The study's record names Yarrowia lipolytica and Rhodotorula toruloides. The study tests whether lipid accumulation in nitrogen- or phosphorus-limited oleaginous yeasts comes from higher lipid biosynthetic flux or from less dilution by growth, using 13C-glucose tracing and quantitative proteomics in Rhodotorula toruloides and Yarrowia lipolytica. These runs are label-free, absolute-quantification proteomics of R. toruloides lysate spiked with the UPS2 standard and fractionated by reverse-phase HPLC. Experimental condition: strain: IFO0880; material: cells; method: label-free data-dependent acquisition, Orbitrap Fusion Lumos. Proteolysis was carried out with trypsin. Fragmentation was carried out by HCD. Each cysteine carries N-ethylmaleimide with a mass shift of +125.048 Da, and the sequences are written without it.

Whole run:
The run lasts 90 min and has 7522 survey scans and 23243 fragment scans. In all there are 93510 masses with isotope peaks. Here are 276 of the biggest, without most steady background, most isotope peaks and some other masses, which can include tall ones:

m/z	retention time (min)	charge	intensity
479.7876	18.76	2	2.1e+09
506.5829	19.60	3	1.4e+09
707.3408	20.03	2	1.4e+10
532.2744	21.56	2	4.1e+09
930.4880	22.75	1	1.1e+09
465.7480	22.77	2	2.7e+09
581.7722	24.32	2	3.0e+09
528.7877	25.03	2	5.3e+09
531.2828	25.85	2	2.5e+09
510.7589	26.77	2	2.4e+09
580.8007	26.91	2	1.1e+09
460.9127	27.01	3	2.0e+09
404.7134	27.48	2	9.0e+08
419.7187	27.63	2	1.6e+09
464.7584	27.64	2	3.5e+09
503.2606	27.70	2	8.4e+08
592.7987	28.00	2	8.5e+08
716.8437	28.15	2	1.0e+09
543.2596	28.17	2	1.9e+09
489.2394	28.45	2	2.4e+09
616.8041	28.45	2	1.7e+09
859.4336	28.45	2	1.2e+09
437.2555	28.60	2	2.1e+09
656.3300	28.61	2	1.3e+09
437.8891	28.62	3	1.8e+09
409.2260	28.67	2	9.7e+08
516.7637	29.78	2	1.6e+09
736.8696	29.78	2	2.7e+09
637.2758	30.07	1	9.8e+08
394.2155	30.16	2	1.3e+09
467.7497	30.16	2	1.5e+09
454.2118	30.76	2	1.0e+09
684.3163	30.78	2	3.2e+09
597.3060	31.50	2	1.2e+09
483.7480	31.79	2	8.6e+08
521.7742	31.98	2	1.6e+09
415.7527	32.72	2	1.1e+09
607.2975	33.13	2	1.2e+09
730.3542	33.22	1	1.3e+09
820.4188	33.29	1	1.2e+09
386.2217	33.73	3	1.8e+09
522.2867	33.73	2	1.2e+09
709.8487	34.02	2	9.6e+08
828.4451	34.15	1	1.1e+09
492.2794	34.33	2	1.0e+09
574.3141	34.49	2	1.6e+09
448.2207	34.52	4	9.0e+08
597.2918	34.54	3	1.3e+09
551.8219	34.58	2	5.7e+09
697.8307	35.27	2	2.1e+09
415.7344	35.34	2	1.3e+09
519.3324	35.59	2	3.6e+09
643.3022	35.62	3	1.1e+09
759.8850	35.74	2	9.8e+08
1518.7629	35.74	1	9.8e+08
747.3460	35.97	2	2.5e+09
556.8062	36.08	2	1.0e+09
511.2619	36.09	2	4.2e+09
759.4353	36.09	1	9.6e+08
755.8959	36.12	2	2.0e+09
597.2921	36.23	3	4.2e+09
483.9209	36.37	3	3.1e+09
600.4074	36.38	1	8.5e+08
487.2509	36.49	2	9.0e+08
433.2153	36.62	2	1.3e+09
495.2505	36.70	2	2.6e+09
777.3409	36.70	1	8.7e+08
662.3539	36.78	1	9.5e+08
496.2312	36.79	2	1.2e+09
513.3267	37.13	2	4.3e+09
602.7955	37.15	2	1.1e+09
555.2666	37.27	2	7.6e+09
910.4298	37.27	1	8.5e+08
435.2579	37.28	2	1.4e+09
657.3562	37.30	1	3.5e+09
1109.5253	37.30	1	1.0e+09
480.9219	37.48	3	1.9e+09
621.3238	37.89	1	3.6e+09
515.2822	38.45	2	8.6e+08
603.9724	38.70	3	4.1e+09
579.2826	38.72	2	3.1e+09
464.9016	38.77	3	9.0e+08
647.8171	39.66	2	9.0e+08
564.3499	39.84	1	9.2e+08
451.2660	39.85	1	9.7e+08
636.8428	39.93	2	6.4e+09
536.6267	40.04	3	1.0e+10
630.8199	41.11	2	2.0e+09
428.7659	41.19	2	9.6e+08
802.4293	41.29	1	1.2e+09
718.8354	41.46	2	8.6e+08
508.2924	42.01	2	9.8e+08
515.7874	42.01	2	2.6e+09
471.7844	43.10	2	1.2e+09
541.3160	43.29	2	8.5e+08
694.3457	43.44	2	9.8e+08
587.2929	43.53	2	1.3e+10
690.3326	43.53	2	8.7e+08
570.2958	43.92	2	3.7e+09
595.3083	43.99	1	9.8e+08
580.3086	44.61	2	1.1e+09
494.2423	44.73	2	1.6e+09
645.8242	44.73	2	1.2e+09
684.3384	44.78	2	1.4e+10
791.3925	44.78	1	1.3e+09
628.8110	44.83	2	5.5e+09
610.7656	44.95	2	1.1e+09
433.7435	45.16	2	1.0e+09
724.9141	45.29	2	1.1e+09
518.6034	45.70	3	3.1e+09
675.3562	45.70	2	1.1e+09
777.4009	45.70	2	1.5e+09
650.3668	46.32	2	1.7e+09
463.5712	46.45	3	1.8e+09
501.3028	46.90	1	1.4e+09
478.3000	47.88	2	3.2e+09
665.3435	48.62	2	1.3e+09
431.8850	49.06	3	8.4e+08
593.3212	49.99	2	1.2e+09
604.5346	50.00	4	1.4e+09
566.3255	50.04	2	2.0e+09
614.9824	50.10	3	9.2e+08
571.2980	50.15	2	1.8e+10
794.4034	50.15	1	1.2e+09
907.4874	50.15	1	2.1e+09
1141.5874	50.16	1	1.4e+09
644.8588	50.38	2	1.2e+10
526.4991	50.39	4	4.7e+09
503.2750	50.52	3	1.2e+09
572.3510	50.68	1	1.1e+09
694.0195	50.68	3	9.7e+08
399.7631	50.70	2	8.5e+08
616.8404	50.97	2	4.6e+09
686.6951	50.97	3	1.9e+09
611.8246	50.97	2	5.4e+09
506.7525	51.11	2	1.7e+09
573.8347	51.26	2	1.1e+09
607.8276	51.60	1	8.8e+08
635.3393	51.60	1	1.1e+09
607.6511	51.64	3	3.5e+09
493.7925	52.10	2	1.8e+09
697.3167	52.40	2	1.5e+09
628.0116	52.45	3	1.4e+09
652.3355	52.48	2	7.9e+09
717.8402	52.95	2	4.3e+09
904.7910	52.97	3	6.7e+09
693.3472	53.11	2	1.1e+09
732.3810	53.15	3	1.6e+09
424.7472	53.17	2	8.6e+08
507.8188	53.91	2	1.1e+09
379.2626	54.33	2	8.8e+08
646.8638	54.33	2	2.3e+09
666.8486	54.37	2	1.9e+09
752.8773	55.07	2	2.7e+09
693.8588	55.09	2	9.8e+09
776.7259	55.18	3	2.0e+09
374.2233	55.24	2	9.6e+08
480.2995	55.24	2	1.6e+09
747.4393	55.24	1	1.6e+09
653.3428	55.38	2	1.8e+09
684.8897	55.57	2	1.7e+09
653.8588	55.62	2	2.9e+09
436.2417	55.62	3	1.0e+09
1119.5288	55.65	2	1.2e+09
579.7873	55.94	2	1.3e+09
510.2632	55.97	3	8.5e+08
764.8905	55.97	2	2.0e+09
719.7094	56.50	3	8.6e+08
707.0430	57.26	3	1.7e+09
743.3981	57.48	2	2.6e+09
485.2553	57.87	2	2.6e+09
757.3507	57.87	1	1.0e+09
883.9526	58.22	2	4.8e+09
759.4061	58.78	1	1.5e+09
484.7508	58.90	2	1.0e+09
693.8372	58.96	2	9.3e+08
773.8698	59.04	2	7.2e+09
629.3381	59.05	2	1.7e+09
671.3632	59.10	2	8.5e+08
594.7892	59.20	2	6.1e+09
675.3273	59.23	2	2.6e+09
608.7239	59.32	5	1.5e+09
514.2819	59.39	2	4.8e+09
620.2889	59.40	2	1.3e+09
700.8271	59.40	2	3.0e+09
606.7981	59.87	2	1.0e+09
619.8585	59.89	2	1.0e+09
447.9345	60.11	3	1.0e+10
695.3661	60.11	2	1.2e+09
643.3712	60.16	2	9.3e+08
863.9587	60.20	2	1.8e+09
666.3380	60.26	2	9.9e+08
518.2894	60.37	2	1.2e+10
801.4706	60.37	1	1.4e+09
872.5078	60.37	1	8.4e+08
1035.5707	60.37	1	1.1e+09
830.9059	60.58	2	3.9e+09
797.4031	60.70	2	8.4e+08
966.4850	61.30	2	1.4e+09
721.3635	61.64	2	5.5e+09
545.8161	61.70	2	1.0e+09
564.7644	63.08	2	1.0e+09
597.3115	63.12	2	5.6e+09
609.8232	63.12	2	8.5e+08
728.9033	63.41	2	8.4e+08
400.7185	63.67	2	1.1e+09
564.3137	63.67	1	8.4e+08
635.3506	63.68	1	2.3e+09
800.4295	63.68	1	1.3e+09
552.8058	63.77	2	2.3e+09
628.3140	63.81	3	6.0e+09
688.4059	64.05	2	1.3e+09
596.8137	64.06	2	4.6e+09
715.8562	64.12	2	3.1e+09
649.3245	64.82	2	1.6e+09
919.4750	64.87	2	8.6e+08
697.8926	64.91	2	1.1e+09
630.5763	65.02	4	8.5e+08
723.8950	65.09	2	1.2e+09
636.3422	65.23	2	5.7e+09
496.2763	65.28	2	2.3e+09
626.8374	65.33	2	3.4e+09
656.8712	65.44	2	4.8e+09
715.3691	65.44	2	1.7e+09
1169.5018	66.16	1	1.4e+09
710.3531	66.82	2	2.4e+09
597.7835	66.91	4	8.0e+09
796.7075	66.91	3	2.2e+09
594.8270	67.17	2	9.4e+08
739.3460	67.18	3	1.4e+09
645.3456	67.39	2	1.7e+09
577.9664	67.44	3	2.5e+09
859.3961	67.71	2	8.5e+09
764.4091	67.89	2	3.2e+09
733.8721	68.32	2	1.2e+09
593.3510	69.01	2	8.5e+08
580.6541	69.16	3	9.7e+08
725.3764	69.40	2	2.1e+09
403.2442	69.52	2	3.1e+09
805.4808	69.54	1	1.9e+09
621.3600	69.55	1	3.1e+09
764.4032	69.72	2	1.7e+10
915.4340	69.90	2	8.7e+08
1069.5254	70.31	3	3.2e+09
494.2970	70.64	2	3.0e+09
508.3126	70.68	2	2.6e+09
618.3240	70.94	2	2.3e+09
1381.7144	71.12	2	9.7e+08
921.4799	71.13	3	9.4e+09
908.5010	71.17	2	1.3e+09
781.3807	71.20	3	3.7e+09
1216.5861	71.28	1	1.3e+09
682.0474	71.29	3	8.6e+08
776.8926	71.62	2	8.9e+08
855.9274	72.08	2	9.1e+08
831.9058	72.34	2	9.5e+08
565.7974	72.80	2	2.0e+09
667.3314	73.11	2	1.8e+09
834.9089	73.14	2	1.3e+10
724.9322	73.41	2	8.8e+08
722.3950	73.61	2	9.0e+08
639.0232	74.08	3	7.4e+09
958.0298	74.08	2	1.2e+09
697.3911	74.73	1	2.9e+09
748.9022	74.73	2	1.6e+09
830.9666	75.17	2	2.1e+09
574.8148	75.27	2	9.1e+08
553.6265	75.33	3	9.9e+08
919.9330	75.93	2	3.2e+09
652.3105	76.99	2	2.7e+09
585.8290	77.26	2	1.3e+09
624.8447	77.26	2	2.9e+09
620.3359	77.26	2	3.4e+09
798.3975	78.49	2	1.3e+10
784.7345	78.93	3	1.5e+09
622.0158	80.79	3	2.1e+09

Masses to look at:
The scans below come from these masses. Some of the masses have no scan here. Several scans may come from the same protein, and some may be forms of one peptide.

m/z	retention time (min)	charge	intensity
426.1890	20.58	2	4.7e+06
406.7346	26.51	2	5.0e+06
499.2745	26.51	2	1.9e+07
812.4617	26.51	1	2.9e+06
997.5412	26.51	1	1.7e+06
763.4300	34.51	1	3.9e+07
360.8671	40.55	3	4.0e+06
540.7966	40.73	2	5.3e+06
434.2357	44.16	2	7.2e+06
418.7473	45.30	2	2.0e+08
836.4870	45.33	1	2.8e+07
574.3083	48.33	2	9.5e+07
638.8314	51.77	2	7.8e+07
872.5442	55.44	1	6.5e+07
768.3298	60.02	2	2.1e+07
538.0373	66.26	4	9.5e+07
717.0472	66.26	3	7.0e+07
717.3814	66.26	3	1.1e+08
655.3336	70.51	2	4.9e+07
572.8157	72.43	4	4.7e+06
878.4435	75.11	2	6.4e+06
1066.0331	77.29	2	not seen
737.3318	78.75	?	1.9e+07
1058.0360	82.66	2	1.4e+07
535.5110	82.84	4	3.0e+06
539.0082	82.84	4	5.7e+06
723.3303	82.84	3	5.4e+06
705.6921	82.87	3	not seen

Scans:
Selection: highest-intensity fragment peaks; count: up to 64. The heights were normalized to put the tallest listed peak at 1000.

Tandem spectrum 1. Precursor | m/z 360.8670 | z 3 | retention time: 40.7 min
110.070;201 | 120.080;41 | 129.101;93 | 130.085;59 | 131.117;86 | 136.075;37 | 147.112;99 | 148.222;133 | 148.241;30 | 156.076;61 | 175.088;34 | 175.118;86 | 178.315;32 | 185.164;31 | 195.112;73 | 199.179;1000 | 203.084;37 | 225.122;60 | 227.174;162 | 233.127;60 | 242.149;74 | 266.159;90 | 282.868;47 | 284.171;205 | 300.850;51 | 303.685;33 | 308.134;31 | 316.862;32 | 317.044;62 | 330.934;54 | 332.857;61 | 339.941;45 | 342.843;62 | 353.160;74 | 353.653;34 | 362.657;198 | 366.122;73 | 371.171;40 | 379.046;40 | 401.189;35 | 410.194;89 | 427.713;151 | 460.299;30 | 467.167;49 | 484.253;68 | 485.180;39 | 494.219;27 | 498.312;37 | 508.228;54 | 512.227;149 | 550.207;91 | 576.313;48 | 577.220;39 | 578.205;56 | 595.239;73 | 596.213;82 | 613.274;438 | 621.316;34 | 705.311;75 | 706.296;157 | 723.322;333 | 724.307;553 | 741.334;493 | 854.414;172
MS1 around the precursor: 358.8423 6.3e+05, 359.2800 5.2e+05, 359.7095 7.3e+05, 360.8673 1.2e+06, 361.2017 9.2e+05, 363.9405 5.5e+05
Marked peaks: 147.11 [y1] | 284.17 [y2] | 512.23 [y3] | 613.27 [y4] | 741.33 [y5] | 371.17 [y5²⁺] | 854.41 [y6] | 427.71 [y6²⁺] | 484.25 [y7²⁺] | 227.17 [b2] | 129.10 [y1-H2O] | 130.09 [y1-NH3] | 266.16 [y2-H2O] | 494.22 [y3-H2O] | 723.32 [y5-H2O] | 724.31 [y5-NH3] | 362.66 [y5-NH3²⁺] | 199.18 [a2] | 242.15 [int IQ] | 366.12 [int CH] | 467.17 [int TCH] | 110.07 [imm(H)]
Interpretation: LLIQTCHK (confidence 0.99)
From: Malate synthase (RHTO0S_01e05138g, A0A061AK45)

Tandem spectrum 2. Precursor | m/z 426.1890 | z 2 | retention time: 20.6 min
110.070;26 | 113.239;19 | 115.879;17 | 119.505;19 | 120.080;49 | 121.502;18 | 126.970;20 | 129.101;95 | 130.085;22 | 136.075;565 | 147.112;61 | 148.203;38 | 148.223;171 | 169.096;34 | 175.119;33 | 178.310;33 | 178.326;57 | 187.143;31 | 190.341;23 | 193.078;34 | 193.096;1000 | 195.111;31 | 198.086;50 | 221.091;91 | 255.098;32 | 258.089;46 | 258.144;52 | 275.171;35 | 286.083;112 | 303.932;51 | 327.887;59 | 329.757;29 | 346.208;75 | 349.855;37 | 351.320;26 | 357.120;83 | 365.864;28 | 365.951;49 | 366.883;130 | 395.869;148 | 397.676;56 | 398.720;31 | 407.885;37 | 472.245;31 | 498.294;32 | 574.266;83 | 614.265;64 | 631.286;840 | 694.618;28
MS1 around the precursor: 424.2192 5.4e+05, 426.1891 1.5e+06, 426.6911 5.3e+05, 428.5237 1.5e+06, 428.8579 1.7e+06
Marked peaks: 147.11 [y1] | 275.17 [y2] | 346.21 [y3] | 574.27 [y4] | 631.29 [y5] | 397.68 [y6²⁺] | 221.09 [b2] | 129.10 [y1-H2O] | 130.09 [y1-NH3] | 258.14 [y2-NH3] | 614.27 [y5-NH3] | 193.10 [a2] | 258.09 [int GC-CO] | 286.08 [int GC] | 357.12 [int GCA] | 136.08 [imm(Y)]
Interpretation: GYGCAQK (confidence 0.99)
From: Trypsin (P00761, Sus scrofa), a common contaminant

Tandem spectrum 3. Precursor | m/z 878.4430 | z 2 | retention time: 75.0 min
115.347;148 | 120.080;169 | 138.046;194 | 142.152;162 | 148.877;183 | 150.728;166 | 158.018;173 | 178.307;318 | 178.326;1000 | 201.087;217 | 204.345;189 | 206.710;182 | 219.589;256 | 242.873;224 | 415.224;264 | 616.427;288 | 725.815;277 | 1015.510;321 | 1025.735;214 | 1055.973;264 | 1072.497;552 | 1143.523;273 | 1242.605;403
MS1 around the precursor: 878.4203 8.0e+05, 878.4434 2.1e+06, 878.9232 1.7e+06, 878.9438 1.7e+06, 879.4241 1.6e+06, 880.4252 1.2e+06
Marked peaks: 1072.50 [y9] | 1143.52 [y10] | 1242.61 [y11] | 201.09 [b2] | 415.22 [b4] | 120.08 [imm(F)]
Interpretation: AETLVVAGEFDYLSNK (confidence 0.90)
From: Putative hydrolase (FGENESH: predicted gene_1.239, A0A0K3C6A4)

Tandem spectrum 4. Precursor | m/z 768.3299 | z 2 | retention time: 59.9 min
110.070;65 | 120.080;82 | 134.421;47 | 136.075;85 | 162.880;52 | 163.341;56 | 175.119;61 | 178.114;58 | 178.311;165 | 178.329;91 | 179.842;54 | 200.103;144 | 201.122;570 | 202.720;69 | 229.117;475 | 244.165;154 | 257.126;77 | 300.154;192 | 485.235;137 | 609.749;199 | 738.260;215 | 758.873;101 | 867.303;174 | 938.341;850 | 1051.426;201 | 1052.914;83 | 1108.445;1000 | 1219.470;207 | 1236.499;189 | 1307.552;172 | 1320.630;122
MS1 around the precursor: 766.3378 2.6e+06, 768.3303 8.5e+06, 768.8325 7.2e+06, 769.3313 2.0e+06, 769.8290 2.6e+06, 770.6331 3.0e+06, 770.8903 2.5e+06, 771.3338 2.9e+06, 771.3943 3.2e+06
Marked peaks: none
Interpretation: no confident match

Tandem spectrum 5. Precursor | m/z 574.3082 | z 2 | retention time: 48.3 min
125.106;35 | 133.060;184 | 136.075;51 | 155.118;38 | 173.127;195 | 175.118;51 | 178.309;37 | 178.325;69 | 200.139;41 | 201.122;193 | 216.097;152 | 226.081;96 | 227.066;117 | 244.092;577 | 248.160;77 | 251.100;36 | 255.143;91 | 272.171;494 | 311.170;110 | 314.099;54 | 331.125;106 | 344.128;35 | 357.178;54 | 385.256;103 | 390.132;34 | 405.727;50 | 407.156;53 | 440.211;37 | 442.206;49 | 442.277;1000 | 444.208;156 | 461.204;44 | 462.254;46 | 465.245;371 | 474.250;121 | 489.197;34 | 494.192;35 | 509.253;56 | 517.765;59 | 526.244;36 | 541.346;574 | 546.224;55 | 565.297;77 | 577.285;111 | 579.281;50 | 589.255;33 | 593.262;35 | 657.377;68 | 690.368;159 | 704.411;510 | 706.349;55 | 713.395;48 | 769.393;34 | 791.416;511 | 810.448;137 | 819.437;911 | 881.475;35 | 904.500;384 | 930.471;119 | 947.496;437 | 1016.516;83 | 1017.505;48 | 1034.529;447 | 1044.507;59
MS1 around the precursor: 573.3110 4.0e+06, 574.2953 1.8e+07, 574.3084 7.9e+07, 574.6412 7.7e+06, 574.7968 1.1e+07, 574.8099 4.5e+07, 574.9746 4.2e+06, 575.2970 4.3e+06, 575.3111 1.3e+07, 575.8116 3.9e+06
Marked peaks: 175.12 [y1] | 272.17 [y2] | 385.26 [y3] | 442.28 [y4] | 541.35 [y5] | 704.41 [y6] | 819.44 [y7] | 947.50 [y8] | 474.25 [y8²⁺] | 1034.53 [y9] | 517.77 [y9²⁺] | 201.12 [b2] | 444.21 [b4] | 706.35 [b6] | 255.14 [y2-NH3] | 930.47 [y8-NH3] | 465.25 [y8-H2O²⁺] | 1016.52 [y9-H2O] | 1017.51 [y9-NH3] | 509.25 [y9-NH3²⁺] | 311.17 [b3-H2O] | 589.26 [b5-H2O] | 173.13 [a2] | 565.30 [precursor-H2O²⁺] | 216.10 [int SQ] | 244.09 [int QD] | 331.13 [int SQD] | 407.16 [int QDY] | 494.19 [int SQDY] | 136.08 [imm(Y)]
Interpretation: LSQDYVGLPR (confidence 0.99)
From: Malate synthase (RHTO0S_01e05138g, A0A061AK45)

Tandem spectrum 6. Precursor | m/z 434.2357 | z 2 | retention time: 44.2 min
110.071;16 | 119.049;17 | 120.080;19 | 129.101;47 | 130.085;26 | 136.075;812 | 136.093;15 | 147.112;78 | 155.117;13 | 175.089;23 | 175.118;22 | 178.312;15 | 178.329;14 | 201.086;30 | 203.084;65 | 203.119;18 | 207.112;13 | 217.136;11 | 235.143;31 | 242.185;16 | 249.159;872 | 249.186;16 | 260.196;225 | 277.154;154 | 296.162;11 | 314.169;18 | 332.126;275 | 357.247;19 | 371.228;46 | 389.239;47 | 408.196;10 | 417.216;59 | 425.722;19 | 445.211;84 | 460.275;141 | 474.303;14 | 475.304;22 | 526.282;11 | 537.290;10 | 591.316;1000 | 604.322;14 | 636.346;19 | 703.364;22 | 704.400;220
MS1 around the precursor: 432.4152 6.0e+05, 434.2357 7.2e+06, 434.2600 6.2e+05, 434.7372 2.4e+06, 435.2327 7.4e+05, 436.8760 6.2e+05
Marked peaks: 147.11 [y1] | 260.20 [y2] | 389.24 [y3] | 460.28 [y4] | 591.32 [y5] | 296.16 [y5²⁺] | 704.40 [y6] | 277.15 [b2] | 408.20 [b3] | 129.10 [y1-H2O] | 130.09 [y1-NH3] | 242.19 [y2-H2O] | 371.23 [y3-H2O] | 249.16 [a2] | 425.72 [precursor-NH3²⁺] | 175.09 [int MA-CO] | 201.09 [int AE] | 203.08 [int MA] | 314.17 [int AEI] | 332.13 [int MAE] | 445.21 [int IMAE] | 136.08 [imm(Y)]
Interpretation: YIMAEIK (confidence 0.99)
From: RNA helicase (FGENESH: predicted gene_14.60, A0A0K3CLW6)

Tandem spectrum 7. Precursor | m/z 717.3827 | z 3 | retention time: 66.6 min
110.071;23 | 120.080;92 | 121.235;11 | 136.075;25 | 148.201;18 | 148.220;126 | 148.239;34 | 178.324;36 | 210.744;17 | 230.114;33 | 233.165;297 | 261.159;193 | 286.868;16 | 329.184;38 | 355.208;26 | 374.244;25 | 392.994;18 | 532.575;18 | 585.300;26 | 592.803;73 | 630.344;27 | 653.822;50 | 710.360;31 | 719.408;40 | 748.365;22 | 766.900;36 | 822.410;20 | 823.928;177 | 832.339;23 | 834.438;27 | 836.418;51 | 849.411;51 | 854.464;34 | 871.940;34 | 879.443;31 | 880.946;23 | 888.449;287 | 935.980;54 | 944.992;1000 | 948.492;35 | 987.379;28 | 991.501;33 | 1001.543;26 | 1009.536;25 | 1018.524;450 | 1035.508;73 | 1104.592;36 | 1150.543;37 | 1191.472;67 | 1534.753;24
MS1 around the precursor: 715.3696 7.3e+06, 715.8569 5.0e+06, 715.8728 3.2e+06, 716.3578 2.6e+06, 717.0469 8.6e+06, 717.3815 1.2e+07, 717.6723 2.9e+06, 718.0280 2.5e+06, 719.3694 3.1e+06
Marked peaks: 355.21 [y3] | 585.30 [y5] | 748.37 [y6] | 849.41 [y7] | 1035.51 [y9] | 1150.54 [y10] | 653.82 [y11²⁺] | 710.36 [y12²⁺] | 766.90 [y13²⁺] | 823.93 [y14²⁺] | 888.45 [y15²⁺] | 944.99 [y16²⁺] | 1018.52 [y17²⁺] | 261.16 [b2] | 374.24 [b3] | 879.44 [y15-H2O²⁺] | 935.98 [y16-H2O²⁺] | 233.17 [a2] | 110.07 [imm(H)] | 120.08 [imm(F)] | 136.08 [imm(Y)]
Interpretation: IFLENIIRDSVTYTEHAK picked at isotope +1 (confidence 0.99)
From: Histone H4 (Rt10032_c06g2727, A0A511KE98)

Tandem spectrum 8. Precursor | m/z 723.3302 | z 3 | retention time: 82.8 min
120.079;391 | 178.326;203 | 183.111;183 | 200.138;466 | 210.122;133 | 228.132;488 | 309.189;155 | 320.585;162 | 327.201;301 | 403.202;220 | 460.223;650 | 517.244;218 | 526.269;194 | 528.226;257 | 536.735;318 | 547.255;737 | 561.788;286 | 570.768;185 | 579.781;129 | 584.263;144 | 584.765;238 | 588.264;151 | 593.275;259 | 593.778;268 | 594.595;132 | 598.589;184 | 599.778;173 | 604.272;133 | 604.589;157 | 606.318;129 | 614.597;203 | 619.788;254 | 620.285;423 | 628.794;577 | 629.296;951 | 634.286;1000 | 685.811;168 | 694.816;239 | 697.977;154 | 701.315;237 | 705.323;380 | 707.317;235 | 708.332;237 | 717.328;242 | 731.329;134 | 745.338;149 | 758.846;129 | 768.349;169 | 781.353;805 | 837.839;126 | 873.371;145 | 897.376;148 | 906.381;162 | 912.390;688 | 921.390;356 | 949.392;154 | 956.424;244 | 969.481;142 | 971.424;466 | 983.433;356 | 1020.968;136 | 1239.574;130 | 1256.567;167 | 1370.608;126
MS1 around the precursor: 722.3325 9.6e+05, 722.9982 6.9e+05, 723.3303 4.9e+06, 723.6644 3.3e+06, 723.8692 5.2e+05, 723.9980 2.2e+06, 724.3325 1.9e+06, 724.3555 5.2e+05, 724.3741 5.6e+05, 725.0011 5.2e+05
Marked peaks: 403.20 [y5] | 460.22 [y6] | 547.26 [y7] | 634.29 [y8] | 781.35 [y9] | 912.39 [y10] | 983.43 [y11] | 921.39 [y18²⁺] | 614.60 [y18³⁺] | 228.13 [b2] | 327.20 [b3] | 1256.57 [b11] | 210.12 [b2-H2O] | 309.19 [b3-H2O] | 200.14 [a2] | 717.33 [precursor-H2O³⁺] | 120.08 [imm(F)]
Interpretation: QVVPPQLQEIAMFSSGGGGGR, carrying an iron(III) ion in place of three protons (+52.911 Da) at an undetermined site (confidence 0.40)
From: RNA helicase (FGENESH: predicted gene_14.60, A0A0K3CLW6), if the peptide is right

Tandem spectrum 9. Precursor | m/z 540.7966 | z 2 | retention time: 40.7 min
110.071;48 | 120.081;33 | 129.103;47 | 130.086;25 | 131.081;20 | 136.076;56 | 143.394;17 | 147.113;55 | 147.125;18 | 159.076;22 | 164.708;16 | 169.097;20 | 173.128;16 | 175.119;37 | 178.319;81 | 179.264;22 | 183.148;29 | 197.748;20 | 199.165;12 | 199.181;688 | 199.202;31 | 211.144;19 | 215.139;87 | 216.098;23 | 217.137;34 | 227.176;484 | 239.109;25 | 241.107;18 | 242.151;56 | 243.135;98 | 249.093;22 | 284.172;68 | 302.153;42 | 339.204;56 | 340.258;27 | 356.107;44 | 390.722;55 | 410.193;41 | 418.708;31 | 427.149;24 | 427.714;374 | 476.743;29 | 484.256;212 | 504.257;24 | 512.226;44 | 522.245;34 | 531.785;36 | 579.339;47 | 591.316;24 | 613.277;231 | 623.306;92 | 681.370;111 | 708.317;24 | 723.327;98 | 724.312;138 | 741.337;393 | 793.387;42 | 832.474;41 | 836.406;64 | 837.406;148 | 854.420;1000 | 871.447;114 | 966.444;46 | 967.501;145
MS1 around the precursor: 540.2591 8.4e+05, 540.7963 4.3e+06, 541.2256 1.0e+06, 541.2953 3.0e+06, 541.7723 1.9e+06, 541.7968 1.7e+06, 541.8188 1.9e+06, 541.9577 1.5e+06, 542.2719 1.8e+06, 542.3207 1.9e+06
The same neutral mass as scan 1, in a different charge state and at about the same time. The peaks in common include scan 1's y1, y2, y3, y4, y5, y6, y6²⁺ and y7²⁺.
Marked peaks: 147.11 [y1] | 284.17 [y2] | 512.23 [y3] | 613.28 [y4] | 741.34 [y5] | 854.42 [y6] | 427.71 [y6²⁺] | 967.50 [y7] | 484.26 [y7²⁺] | 227.18 [b2] | 340.26 [b3] | 129.10 [y1-H2O] | 130.09 [y1-NH3] | 723.33 [y5-H2O] | 724.31 [y5-NH3] | 836.41 [y6-H2O] | 418.71 [y6-H2O²⁺] | 199.18 [a2] | 242.15 [int IQ] | 110.07 [imm(H)]
Interpretation: LLIQTCHK (confidence 0.99)
From: Malate synthase (RHTO0S_01e05138g, A0A061AK45)

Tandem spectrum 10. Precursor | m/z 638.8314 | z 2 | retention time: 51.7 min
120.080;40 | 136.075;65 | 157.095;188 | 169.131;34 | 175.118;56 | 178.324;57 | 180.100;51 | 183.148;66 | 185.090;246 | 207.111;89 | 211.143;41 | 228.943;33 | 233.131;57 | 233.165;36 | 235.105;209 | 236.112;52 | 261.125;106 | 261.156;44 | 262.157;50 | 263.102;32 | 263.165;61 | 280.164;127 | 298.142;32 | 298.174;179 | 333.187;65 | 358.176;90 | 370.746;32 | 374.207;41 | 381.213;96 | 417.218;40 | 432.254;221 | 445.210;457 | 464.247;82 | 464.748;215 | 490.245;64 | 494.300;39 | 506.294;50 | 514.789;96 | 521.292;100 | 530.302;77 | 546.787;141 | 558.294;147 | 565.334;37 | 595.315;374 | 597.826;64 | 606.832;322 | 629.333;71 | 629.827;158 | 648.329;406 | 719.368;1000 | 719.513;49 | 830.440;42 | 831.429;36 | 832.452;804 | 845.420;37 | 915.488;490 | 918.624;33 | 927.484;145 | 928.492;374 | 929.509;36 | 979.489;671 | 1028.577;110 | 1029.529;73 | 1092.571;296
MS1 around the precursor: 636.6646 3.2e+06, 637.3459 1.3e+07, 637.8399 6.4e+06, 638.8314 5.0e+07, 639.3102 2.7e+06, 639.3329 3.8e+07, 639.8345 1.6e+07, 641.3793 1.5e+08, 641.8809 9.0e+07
Marked peaks: 175.12 [y1] | 333.19 [y3] | 432.25 [y4] | 648.33 [y6] | 719.37 [y7] | 832.45 [y8] | 979.49 [y9] | 490.25 [y9²⁺] | 1092.57 [y10] | 546.79 [y10²⁺] | 595.32 [y11²⁺] | 185.09 [b2] | 298.17 [b3] | 445.21 [b4] | 558.29 [b5] | 629.33 [b6] | 915.49 [y9-CH4SO] | 1028.58 [y10-CH4SO] | 514.79 [y10-CH4SO²⁺] | 280.16 [b3-H2O] | 381.21 [b4-CH4SO] | 565.33 [b6-CH4SO] | 157.10 [a2] | 417.22 [a4] | 530.30 [a5] | 606.83 [precursor-CH4SO²⁺] | 629.83 [precursor-H2O²⁺] | 183.15 [int PI-CO] | 211.14 [int PI] | 233.13 [int IM(ox)-CO] | 261.13 [int IM(ox)] | 358.18 [int PIM(ox)] | 374.21 [int IM(ox)I]
Interpretation: SPIM(ox)IATDVASR (confidence 0.99)
From: RNA helicase (FGENESH: predicted gene_14.60, A0A0K3CLW6)

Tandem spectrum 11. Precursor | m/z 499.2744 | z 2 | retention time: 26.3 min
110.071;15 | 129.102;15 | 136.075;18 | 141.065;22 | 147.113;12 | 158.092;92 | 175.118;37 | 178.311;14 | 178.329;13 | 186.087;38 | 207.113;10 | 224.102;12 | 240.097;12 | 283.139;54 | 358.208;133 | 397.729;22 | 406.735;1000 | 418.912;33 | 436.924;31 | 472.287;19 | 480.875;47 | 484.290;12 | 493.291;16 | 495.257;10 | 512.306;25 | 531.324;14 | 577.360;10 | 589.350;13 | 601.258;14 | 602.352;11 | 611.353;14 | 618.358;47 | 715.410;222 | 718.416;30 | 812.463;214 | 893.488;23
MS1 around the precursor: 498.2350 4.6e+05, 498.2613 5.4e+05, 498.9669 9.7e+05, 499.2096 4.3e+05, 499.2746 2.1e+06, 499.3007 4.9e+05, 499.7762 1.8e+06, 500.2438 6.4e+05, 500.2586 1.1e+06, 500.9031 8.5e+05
Marked peaks: 175.12 [y1] | 531.32 [y5] | 618.36 [y6] | 715.41 [y7] | 358.21 [y7²⁺] | 812.46 [y8] | 406.74 [y8²⁺] | 186.09 [b2] | 283.14 [b3] | 397.73 [y8-H2O²⁺] | 158.09 [a2]
Interpretation: NAPPSAATLR (confidence 0.99)
From: Rrp15p-domain containing protein (FGENESH: predicted gene_3.144, A0A0K3CB27)

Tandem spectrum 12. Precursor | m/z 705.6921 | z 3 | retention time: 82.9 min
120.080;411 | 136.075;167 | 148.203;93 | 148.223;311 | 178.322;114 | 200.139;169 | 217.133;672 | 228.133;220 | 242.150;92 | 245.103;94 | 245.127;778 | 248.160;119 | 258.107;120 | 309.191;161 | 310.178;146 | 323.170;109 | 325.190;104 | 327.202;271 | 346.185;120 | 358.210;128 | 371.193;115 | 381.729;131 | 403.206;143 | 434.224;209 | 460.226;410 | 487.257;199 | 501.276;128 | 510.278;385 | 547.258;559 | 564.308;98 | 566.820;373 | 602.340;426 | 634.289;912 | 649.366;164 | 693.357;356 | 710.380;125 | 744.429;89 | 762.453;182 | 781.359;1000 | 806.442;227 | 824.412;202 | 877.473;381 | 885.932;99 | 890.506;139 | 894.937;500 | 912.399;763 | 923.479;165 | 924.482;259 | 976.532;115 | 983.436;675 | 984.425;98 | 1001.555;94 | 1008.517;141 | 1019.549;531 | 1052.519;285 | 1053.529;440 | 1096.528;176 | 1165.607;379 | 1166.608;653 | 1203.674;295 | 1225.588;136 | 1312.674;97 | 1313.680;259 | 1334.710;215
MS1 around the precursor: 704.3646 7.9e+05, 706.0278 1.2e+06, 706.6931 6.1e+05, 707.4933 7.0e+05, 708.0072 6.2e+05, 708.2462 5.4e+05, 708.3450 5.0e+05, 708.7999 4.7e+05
Marked peaks: 346.19 [y4] | 403.21 [y5] | 460.23 [y6] | 547.26 [y7] | 634.29 [y8] | 781.36 [y9] | 912.40 [y10] | 983.44 [y11] | 1096.53 [y12] | 894.94 [y18²⁺] | 228.13 [b2] | 327.20 [b3] | 649.37 [b6] | 762.45 [b7] | 890.51 [b8] | 1019.55 [b9] | 1203.67 [b11] | 1334.71 [b12] | 885.93 [y18-H2O²⁺] | 309.19 [b3-H2O] | 310.18 [b3-NH3] | 200.14 [a2] | 242.15 [int QL] | 258.11 [int QE] | 323.17 [int PPQ] | 371.19 [int LQE] | 693.36 [int PPQLQE] | 120.08 [imm(F)]
Interpretation: QVVPPQLQEIAMFSSGGGGGR (confidence 0.99)
From: RNA helicase (FGENESH: predicted gene_14.60, A0A0K3CLW6)

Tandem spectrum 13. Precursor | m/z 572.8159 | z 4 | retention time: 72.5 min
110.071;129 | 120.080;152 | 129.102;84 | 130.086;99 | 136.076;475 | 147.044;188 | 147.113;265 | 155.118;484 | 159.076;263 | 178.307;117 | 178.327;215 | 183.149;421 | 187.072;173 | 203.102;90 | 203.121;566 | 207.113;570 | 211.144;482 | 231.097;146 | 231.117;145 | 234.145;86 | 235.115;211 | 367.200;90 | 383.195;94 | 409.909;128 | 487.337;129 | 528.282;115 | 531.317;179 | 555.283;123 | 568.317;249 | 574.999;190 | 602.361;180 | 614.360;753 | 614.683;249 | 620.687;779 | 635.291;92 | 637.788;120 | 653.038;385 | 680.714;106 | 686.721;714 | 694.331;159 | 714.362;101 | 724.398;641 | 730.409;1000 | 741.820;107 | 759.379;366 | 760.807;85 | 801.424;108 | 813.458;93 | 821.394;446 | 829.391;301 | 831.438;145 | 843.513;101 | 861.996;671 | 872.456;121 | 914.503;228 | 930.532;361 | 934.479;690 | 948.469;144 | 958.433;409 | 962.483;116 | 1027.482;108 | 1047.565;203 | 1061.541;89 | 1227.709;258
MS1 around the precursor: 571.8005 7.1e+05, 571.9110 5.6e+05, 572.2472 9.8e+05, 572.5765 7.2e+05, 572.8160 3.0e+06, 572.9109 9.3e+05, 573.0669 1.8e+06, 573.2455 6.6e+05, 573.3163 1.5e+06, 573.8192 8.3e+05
Marked peaks: 147.11 [y1] | 487.34 [y4] | 602.36 [y5] | 730.41 [y6] | 843.51 [y7] | 930.53 [y8] | 1227.71 [y11] | 614.36 [y11²⁺] | 409.91 [y11³⁺] | 813.46 [y15²⁺] | 862.00 [y16²⁺] | 575.00 [y16³⁺] | 620.69 [y17³⁺] | 653.04 [y18³⁺] | 686.72 [y19³⁺] | 231.12 [b2] | 948.47 [b9] | 1061.54 [b10] | 129.10 [y1-H2O] | 130.09 [y1-NH3] | 714.36 [b14-H2O²⁺] | 203.12 [a2] | 568.32 [precursor-H2O⁴⁺] | 159.08 [int DA-CO] | 183.15 [int LP-CO] | 187.07 [int DA] | 211.14 [int LP] | 383.20 [int PDVA] | 110.07 [imm(H)]
Interpretation: VMTPHPDVALPSLSIQDALRK (confidence 0.99)
From: Uncharacterized protein (FGENESH: predicted gene_5.106, A0A0K3CDS1)

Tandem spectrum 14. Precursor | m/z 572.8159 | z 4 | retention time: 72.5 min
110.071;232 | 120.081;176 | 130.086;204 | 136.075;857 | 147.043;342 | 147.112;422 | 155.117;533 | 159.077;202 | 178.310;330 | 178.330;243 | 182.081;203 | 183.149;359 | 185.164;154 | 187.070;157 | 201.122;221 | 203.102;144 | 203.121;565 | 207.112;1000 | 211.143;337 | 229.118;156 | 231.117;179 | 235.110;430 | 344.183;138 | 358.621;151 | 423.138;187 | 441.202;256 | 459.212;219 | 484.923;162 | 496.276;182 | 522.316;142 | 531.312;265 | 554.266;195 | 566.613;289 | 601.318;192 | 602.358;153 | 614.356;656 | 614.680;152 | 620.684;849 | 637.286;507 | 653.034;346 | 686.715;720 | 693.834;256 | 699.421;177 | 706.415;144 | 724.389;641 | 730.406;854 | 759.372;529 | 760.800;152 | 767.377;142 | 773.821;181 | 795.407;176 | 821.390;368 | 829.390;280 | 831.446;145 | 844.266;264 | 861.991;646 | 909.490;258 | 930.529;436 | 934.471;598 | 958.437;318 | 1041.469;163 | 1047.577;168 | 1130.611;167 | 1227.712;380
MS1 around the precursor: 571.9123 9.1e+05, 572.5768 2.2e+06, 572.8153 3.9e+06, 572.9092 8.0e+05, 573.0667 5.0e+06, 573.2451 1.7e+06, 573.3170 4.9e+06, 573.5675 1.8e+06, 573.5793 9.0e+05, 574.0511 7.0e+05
Same precursor as scan 13 and at about the same time. Recurring here: that scan's y5, y8, y11, y11²⁺, y16²⁺, y17³⁺, y18³⁺ and y19³⁺.
Marked peaks: 147.11 [y1] | 602.36 [y5] | 930.53 [y8] | 522.32 [y9²⁺] | 1227.71 [y11] | 614.36 [y11²⁺] | 706.42 [y13²⁺] | 861.99 [y16²⁺] | 620.68 [y17³⁺] | 653.03 [y18³⁺] | 686.72 [y19³⁺] | 730.41 [y20³⁺] | 231.12 [b2] | 130.09 [y1-NH3] | 203.12 [a2] | 496.28 [int PDVAL] | 110.07 [imm(H)]
Interpretation: VMTPHPDVALPSLSIQDALRK (confidence 0.99)
From: Uncharacterized protein (FGENESH: predicted gene_5.106, A0A0K3CDS1)

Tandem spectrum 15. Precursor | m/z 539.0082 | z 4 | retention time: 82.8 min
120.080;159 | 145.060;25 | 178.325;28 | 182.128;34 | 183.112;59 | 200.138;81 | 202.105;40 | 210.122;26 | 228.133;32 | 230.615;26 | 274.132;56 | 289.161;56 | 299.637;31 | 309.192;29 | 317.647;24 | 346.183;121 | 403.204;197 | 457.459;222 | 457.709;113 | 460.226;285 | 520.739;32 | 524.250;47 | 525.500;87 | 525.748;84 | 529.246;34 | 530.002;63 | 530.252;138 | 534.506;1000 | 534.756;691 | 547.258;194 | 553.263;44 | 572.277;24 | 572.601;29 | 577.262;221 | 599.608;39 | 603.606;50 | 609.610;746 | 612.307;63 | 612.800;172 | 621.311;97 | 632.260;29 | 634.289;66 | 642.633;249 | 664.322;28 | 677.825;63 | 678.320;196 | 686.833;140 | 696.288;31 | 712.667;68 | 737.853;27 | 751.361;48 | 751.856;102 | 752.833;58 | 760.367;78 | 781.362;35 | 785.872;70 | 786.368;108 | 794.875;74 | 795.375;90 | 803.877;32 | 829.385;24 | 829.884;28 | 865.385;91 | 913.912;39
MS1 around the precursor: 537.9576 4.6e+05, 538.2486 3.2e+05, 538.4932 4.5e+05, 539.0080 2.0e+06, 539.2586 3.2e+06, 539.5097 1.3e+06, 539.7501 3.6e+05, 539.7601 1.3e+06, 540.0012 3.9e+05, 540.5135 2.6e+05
Compared with scan 12, this peptide measures about 37.95 Da heavier. Recurring here: scan 12's b2, y4, y5, y6, y7, y8 and y9. Shifted by that mass, divided by the ion's charge: that scan's y18²⁺ to 913.91.
Marked peaks: 289.16 [y3] | 346.18 [y4] | 403.20 [y5] | 202.11 [y5²⁺] | 460.23 [y6] | 230.62 [y6²⁺] | 547.26 [y7] | 274.13 [y7²⁺] | 634.29 [y8] | 317.65 [y8²⁺] | 781.36 [y9] | 632.26 [y13²⁺] | 696.29 [y14²⁺] | 752.83 [y15²⁺] | 865.39 [y17²⁺] | 913.91 [y18²⁺] | 457.46 [y18⁴⁺] | 228.13 [b2] | 529.25 [y7-H2O] | 210.12 [b2-H2O] | 309.19 [b3-H2O] | 200.14 [a2] | 534.51 [precursor-H2O⁴⁺] | 534.76 [precursor-NH3⁴⁺] | 145.06 [int SG] | 120.08 [imm(F)] | 457.71 [y18⁴⁺ M+1]
Interpretation: QVVPPQLQEIAMFSSGGGGGR with a calcium ion in place of two protons (+37.947 Da); the site is not settled (confidence 0.90)
From: RNA helicase (FGENESH: predicted gene_14.60, A0A0K3CLW6)

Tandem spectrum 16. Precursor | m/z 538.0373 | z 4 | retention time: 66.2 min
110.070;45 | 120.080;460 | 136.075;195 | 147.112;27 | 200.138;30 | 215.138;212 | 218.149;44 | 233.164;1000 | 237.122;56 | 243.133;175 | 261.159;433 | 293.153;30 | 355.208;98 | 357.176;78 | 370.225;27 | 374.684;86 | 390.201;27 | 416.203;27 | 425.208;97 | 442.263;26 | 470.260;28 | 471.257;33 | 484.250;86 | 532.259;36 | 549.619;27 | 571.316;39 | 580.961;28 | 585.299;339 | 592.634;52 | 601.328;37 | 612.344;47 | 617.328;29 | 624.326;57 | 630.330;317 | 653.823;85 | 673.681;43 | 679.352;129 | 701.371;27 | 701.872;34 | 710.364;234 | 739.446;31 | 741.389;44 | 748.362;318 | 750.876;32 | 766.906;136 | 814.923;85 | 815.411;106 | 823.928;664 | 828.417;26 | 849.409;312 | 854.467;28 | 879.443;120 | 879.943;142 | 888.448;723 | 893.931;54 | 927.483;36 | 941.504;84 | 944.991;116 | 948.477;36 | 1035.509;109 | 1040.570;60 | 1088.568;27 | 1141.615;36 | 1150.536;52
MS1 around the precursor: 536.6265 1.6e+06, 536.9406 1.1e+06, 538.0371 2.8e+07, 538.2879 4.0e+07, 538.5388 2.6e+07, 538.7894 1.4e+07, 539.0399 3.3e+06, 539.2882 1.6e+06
Marked peaks: 147.11 [y1] | 218.15 [y2] | 355.21 [y3] | 484.25 [y4] | 585.30 [y5] | 293.15 [y5²⁺] | 748.36 [y6] | 374.68 [y6²⁺] | 849.41 [y7] | 425.21 [y7²⁺] | 948.48 [y8] | 1035.51 [y9] | 1150.54 [y10] | 653.82 [y11²⁺] | 710.36 [y12²⁺] | 766.91 [y13²⁺] | 823.93 [y14²⁺] | 549.62 [y14³⁺] | 888.45 [y15²⁺] | 592.63 [y15³⁺] | 944.99 [y16²⁺] | 630.33 [y16³⁺] | 679.35 [y17³⁺] | 261.16 [b2] | 617.33 [b5] | 601.33 [b10²⁺] | 200.14 [y2-H2O] | 416.20 [y7-H2O²⁺] | 814.92 [y14-H2O²⁺] | 815.41 [y14-NH3²⁺] | 879.44 [y15-H2O²⁺] | 879.94 [y15-NH3²⁺] | 233.16 [a2] | 215.14 [int LE-CO] | 243.13 [int LE] | 357.18 [int LEN] | 390.20 [int FLE] | 470.26 [int LENI] | 110.07 [imm(H)] | 120.08 [imm(F)] | 136.08 [imm(Y)]
Interpretation: IFLENIIRDSVTYTEHAK (confidence 0.99)
From: Histone H4 (Rt10032_c06g2727, A0A511KE98)

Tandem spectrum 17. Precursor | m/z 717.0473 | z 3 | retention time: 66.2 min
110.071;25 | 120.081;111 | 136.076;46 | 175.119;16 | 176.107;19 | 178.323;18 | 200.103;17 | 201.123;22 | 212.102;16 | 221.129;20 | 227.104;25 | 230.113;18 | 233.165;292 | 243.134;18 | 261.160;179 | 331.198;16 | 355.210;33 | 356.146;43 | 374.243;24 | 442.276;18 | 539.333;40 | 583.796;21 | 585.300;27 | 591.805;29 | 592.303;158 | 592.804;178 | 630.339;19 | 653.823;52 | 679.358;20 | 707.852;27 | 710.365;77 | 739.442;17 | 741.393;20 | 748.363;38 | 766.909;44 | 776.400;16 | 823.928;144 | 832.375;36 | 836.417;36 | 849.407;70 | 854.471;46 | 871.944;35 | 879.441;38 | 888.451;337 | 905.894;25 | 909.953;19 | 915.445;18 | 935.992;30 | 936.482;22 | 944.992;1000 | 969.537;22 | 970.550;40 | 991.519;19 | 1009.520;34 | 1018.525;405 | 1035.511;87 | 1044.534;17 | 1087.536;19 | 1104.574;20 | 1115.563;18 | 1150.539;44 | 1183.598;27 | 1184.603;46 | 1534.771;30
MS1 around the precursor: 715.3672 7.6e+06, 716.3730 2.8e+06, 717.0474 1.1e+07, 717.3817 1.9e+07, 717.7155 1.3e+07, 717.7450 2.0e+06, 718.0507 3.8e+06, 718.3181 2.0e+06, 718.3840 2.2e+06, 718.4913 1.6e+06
Same neutral mass as scan 16, at another charge and at about the same time. Shared peaks include scan 16's y10, y11²⁺, y12²⁺, y13²⁺, y14²⁺, y15²⁺, y16²⁺ and y17³⁺.
Marked peaks: 355.21 [y3] | 585.30 [y5] | 748.36 [y6] | 849.41 [y7] | 1035.51 [y9] | 1150.54 [y10] | 653.82 [y11²⁺] | 710.37 [y12²⁺] | 766.91 [y13²⁺] | 823.93 [y14²⁺] | 888.45 [y15²⁺] | 944.99 [y16²⁺] | 1018.53 [y17²⁺] | 679.36 [y17³⁺] | 261.16 [b2] | 374.24 [b3] | 201.12 [y2-NH3] | 879.44 [y15-H2O²⁺] | 935.99 [y16-H2O²⁺] | 936.48 [y16-NH3²⁺] | 1009.52 [y17-H2O²⁺] | 233.17 [a2] | 243.13 [int LE] | 110.07 [imm(H)] | 120.08 [imm(F)] | 136.08 [imm(Y)]
Interpretation: IFLENIIRDSVTYTEHAK (confidence 0.99)
From: Histone H4 (Rt10032_c06g2727, A0A511KE98)

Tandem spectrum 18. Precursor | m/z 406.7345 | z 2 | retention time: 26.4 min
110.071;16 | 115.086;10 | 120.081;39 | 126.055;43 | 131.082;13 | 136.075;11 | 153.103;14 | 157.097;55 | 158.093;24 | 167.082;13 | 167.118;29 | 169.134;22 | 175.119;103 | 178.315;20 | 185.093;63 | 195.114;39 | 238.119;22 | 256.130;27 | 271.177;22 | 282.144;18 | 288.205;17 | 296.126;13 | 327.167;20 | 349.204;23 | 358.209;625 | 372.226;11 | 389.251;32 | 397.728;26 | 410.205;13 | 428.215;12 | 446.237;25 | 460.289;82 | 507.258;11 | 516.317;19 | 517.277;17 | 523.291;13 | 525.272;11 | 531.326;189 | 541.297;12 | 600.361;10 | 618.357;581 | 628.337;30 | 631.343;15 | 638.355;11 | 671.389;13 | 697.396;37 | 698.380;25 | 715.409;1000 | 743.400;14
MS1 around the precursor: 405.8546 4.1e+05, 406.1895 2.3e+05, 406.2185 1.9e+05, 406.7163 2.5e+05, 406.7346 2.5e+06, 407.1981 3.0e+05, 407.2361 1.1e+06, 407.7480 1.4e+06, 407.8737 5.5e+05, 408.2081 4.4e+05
Compared with scan 11, the neutral mass is about 185.08 Da lighter. The two peak together, so the shorter may have broken off the longer in the ion source. Shared peaks include scan 11's y1, y5, y6, y7 and y7²⁺.
Marked peaks: 175.12 [y1] | 288.21 [y2] | 389.25 [y3] | 460.29 [y4] | 531.33 [y5] | 618.36 [y6] | 715.41 [y7] | 358.21 [y7²⁺] | 195.11 [b2] | 282.14 [b3] | 525.27 [b6] | 638.36 [b7] | 158.09 [y1-NH3] | 271.18 [y2-NH3] | 372.23 [y3-NH3] | 697.40 [y7-H2O] | 698.38 [y7-NH3] | 349.20 [y7-H2O²⁺] | 507.26 [b6-H2O] | 167.12 [a2] | 397.73 [precursor-H2O²⁺] | 157.10 [int PS-CO] | 167.08 [int PS-H2O] | 185.09 [int PS] | 238.12 [int PSA-H2O] | 256.13 [int PSA] | 327.17 [int PSAA] | 428.22 [int PSAAT] | 541.30 [int PSAATL]
Interpretation: PPSAATLR (confidence 0.99)
From: Rrp15p-domain containing protein (FGENESH: predicted gene_3.144, A0A0K3CB27)

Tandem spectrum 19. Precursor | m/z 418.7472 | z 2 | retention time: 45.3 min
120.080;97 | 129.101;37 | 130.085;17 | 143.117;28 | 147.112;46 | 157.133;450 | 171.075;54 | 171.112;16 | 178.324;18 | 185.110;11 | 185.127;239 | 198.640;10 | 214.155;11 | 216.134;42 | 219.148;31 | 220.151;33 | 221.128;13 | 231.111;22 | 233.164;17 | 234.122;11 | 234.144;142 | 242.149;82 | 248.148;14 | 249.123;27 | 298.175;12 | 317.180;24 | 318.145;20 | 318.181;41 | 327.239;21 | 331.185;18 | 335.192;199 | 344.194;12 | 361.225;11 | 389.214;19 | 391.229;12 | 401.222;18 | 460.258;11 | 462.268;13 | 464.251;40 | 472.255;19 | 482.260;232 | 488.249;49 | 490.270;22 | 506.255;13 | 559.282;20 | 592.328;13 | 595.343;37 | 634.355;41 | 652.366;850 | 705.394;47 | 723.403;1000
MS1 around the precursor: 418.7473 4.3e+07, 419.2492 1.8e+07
Marked peaks: 147.11 [y1] | 234.14 [y2] | 335.19 [y3] | 482.26 [y4] | 595.34 [y5] | 298.18 [y5²⁺] | 652.37 [y6] | 723.40 [y7] | 185.13 [b2] | 242.15 [b3] | 129.10 [y1-H2O] | 130.09 [y1-NH3] | 216.13 [y2-H2O] | 317.18 [y3-H2O] | 464.25 [y4-H2O] | 634.36 [y6-H2O] | 705.39 [y7-H2O] | 157.13 [a2] | 214.16 [a3] | 143.12 [int GI-CO] | 171.11 [int GI] | 221.13 [int FT-CO] | 231.11 [int FT-H2O] | 249.12 [int FT] | 318.18 [int GIF] | 389.21 [int AGIF] | 120.08 [imm(F)]
Interpretation: IAGIFTSK (confidence 0.99)
From: Uncharacterized protein (FGENESH: predicted gene_5.106, A0A0K3CDS1)

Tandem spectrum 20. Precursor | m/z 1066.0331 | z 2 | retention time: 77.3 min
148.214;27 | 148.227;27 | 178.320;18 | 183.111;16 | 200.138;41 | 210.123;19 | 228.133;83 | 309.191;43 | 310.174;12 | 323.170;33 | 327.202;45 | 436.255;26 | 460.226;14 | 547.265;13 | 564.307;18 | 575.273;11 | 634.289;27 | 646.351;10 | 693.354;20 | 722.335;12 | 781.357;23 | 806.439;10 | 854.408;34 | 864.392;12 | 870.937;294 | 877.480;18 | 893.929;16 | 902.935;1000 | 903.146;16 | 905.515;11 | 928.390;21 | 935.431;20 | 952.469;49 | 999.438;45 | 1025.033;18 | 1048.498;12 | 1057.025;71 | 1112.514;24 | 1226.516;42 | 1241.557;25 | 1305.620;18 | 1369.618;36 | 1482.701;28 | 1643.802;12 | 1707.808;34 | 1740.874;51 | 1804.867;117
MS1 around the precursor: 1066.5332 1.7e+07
Compared with scan 12, the neutral mass is about 16.00 Da heavier. The peaks in common include that scan's b2, b3, y6, y8 and y9. Moved by the same mass, divided by the ion's charge: scan 12's y10 to 928.39, y11 to 999.44, y12 to 1112.51, y18²⁺ to 902.94.
Marked peaks: 460.23 [y6] | 634.29 [y8] | 781.36 [y9] | 928.39 [y10] | 999.44 [y11] | 1112.51 [y12] | 1241.56 [y13] | 1369.62 [y14] | 1482.70 [y15] | 1707.81 [y17] | 854.41 [y17²⁺] | 1804.87 [y18] | 902.94 [y18²⁺] | 952.47 [y19²⁺] | 228.13 [b2] | 327.20 [b3] | 864.39 [y10-CH4SO] | 935.43 [y11-CH4SO] | 1305.62 [y14-CH4SO] | 1643.80 [y17-CH4SO] | 1740.87 [y18-CH4SO] | 870.94 [y18-CH4SO²⁺] | 893.93 [y18-H2O²⁺] | 210.12 [b2-H2O] | 309.19 [b3-H2O] | 310.17 [b3-NH3] | 200.14 [a2] | 1057.03 [precursor-H2O²⁺] | 323.17 [int PPQ] | 436.26 [int PPQL] | 693.35 [int PPQLQE]
Interpretation: QVVPPQLQEIAM(ox)FSSGGGGGR (confidence 0.99)
From: RNA helicase (FGENESH: predicted gene_14.60, A0A0K3CLW6)

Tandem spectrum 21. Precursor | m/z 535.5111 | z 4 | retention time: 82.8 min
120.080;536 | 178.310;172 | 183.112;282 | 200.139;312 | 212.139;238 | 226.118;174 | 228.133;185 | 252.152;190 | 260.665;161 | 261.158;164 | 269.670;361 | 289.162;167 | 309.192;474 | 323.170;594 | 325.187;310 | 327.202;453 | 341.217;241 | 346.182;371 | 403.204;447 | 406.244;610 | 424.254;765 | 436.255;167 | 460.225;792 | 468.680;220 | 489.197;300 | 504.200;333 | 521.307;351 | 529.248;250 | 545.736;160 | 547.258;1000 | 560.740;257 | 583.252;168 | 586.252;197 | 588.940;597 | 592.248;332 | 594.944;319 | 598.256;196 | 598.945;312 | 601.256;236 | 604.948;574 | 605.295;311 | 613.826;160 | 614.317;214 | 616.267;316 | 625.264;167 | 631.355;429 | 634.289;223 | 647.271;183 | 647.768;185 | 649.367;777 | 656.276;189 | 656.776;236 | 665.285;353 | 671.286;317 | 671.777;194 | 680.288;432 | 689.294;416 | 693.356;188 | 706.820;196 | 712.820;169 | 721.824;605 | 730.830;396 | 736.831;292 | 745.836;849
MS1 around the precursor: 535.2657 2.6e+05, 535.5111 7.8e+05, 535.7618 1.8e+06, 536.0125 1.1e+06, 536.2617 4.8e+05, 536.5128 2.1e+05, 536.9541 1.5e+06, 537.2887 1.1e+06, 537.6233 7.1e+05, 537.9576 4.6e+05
Marked peaks: none
Interpretation: unidentified

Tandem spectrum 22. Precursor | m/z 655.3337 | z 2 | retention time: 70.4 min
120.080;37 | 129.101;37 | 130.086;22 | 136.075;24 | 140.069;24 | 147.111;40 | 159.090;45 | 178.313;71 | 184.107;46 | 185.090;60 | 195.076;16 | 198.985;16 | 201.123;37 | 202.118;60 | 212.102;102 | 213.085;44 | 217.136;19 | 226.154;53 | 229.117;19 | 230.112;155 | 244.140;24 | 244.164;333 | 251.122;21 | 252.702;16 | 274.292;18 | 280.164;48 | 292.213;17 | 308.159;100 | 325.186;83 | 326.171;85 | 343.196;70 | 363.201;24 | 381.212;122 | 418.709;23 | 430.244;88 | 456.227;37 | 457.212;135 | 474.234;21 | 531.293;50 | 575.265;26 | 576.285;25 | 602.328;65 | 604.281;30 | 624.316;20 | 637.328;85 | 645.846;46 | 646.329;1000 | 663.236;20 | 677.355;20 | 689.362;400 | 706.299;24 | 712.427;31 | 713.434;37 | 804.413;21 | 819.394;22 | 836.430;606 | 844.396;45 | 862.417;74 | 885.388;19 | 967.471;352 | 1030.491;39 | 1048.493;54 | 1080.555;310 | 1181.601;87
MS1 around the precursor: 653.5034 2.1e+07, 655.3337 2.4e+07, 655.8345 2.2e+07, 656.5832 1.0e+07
Marked peaks: 147.11 [y1] | 244.16 [y2] | 430.24 [y3] | 531.29 [y4] | 602.33 [y5] | 689.36 [y6] | 836.43 [y7] | 967.47 [y8] | 1080.56 [y9] | 1181.60 [y10] | 230.11 [b2] | 343.20 [b3] | 474.23 [b4] | 129.10 [y1-H2O] | 130.09 [y1-NH3] | 226.15 [y2-H2O] | 819.39 [y7-NH3] | 212.10 [b2-H2O] | 213.09 [b2-NH3] | 325.19 [b3-H2O] | 326.17 [b3-NH3] | 456.23 [b4-H2O] | 457.21 [b4-NH3] | 604.28 [b5-NH3] | 862.42 [b8-H2O] | 1048.49 [b9-H2O] | 202.12 [a2] | 646.33 [precursor-H2O²⁺] | 120.08 [imm(F)] | 159.09 [imm(W)]
Interpretation: QTLMFSATWPK (confidence 0.99)
From: RNA helicase (FGENESH: predicted gene_14.60, A0A0K3CLW6)

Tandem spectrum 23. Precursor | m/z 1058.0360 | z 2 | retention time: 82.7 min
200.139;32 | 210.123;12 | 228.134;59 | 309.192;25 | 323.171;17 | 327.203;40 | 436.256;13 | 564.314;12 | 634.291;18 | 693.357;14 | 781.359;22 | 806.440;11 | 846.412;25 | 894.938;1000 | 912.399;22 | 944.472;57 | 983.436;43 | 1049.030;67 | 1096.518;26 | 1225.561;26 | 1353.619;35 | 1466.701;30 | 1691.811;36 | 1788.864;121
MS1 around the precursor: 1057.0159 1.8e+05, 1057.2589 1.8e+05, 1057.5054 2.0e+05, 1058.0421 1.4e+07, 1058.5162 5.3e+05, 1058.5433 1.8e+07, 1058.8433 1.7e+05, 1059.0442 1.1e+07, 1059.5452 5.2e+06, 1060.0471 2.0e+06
Same neutral mass as scan 12, at another charge and at about the same time. The peaks in common include scan 12's b2, b3, y8, y9, y10, y11, y12 and y18²⁺.
Marked peaks: 634.29 [y8] | 781.36 [y9] | 912.40 [y10] | 983.44 [y11] | 1096.52 [y12] | 1225.56 [y13] | 1353.62 [y14] | 1466.70 [y15] | 1691.81 [y17] | 846.41 [y17²⁺] | 1788.86 [y18] | 894.94 [y18²⁺] | 944.47 [y19²⁺] | 228.13 [b2] | 327.20 [b3] | 210.12 [b2-H2O] | 309.19 [b3-H2O] | 200.14 [a2] | 1049.03 [precursor-H2O²⁺] | 323.17 [int PPQ] | 436.26 [int PPQL] | 564.31 [int PPQLQ] | 693.36 [int PPQLQE]
Interpretation: QVVPPQLQEIAMFSSGGGGGR (confidence 0.99)
From: RNA helicase (FGENESH: predicted gene_14.60, A0A0K3CLW6)

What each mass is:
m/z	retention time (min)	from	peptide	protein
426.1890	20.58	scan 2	GYGCAQK	Trypsin (P00761) of Sus scrofa, a contaminant
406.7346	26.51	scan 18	PPSAATLR	Rrp15p-domain containing protein (A0A0K3CB27)
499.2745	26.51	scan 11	NAPPSAATLR	Rrp15p-domain containing protein (A0A0K3CB27)
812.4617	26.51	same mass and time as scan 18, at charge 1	PPSAATLR	Rrp15p-domain containing protein (A0A0K3CB27)
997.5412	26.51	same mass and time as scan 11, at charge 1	NAPPSAATLR	Rrp15p-domain containing protein (A0A0K3CB27)
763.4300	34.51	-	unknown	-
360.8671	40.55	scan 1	LLIQTCHK	Malate synthase (A0A061AK45)
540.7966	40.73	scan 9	LLIQTCHK	Malate synthase (A0A061AK45)
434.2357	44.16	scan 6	YIMAEIK	RNA helicase (A0A0K3CLW6)
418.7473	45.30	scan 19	IAGIFTSK	Uncharacterized protein (A0A0K3CDS1)
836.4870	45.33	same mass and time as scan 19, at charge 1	IAGIFTSK	Uncharacterized protein (A0A0K3CDS1)
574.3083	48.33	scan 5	LSQDYVGLPR	Malate synthase (A0A061AK45)
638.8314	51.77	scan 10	SPIM(ox)IATDVASR	RNA helicase (A0A0K3CLW6)
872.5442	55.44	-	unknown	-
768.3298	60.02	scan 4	unknown	-
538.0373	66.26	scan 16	IFLENIIRDSVTYTEHAK	Histone H4 (A0A511KE98)
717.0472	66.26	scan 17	IFLENIIRDSVTYTEHAK	Histone H4 (A0A511KE98)
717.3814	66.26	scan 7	IFLENIIRDSVTYTEHAK picked at isotope +1	Histone H4 (A0A511KE98)
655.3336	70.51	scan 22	QTLMFSATWPK	RNA helicase (A0A0K3CLW6)
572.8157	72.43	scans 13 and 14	VMTPHPDVALPSLSIQDALRK	Uncharacterized protein (A0A0K3CDS1)
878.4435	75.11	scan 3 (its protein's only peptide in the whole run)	AETLVVAGEFDYLSNK	Putative hydrolase (A0A0K3C6A4) (rests on one peptide)
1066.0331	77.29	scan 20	QVVPPQLQEIAM(ox)FSSGGGGGR	RNA helicase (A0A0K3CLW6)
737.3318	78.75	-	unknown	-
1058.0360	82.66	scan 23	QVVPPQLQEIAMFSSGGGGGR	RNA helicase (A0A0K3CLW6)
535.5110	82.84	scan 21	unknown	-
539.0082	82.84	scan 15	QVVPPQLQEIAMFSSGGGGGR with a calcium ion in place of two protons (+37.947 Da) (unlocalised)	RNA helicase (A0A0K3CLW6)
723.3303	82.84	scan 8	QVVPPQLQEIAMFSSGGGGGR, carrying an iron(III) ion in place of three protons (+52.911 Da) at an undetermined site (only a guess)	RNA helicase (A0A0K3CLW6), if the peptide is right
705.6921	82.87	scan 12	QVVPPQLQEIAMFSSGGGGGR	RNA helicase (A0A0K3CLW6)

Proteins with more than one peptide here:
- Scans 1, 5 and 9: 2 peptides of Malate synthase (RHTO0S_01e05138g, A0A061AK45). These scans cover residues 238-247 and 321-328 of its 546 residues.
- Scans 6, 10, 12, 15, 20, 22 and 23: 4 peptides of RNA helicase (FGENESH: predicted gene_14.60, A0A0K3CLW6). These scans cover residues 131-137, 301-311, 418-429 and 491-511 of its 556 residues. Scan 8 may belong here too.
- Scans 11 and 18: 2 peptides of Rrp15p-domain containing protein (FGENESH: predicted gene_3.144, A0A0K3CB27). These scans cover residues 131-140 of its 301 residues.
- Scans 13, 14 and 19: 2 peptides of Uncharacterized protein (FGENESH: predicted gene_5.106, A0A0K3CDS1). These scans cover residues 1114-1121 and 1142-1162 of its 1559 residues.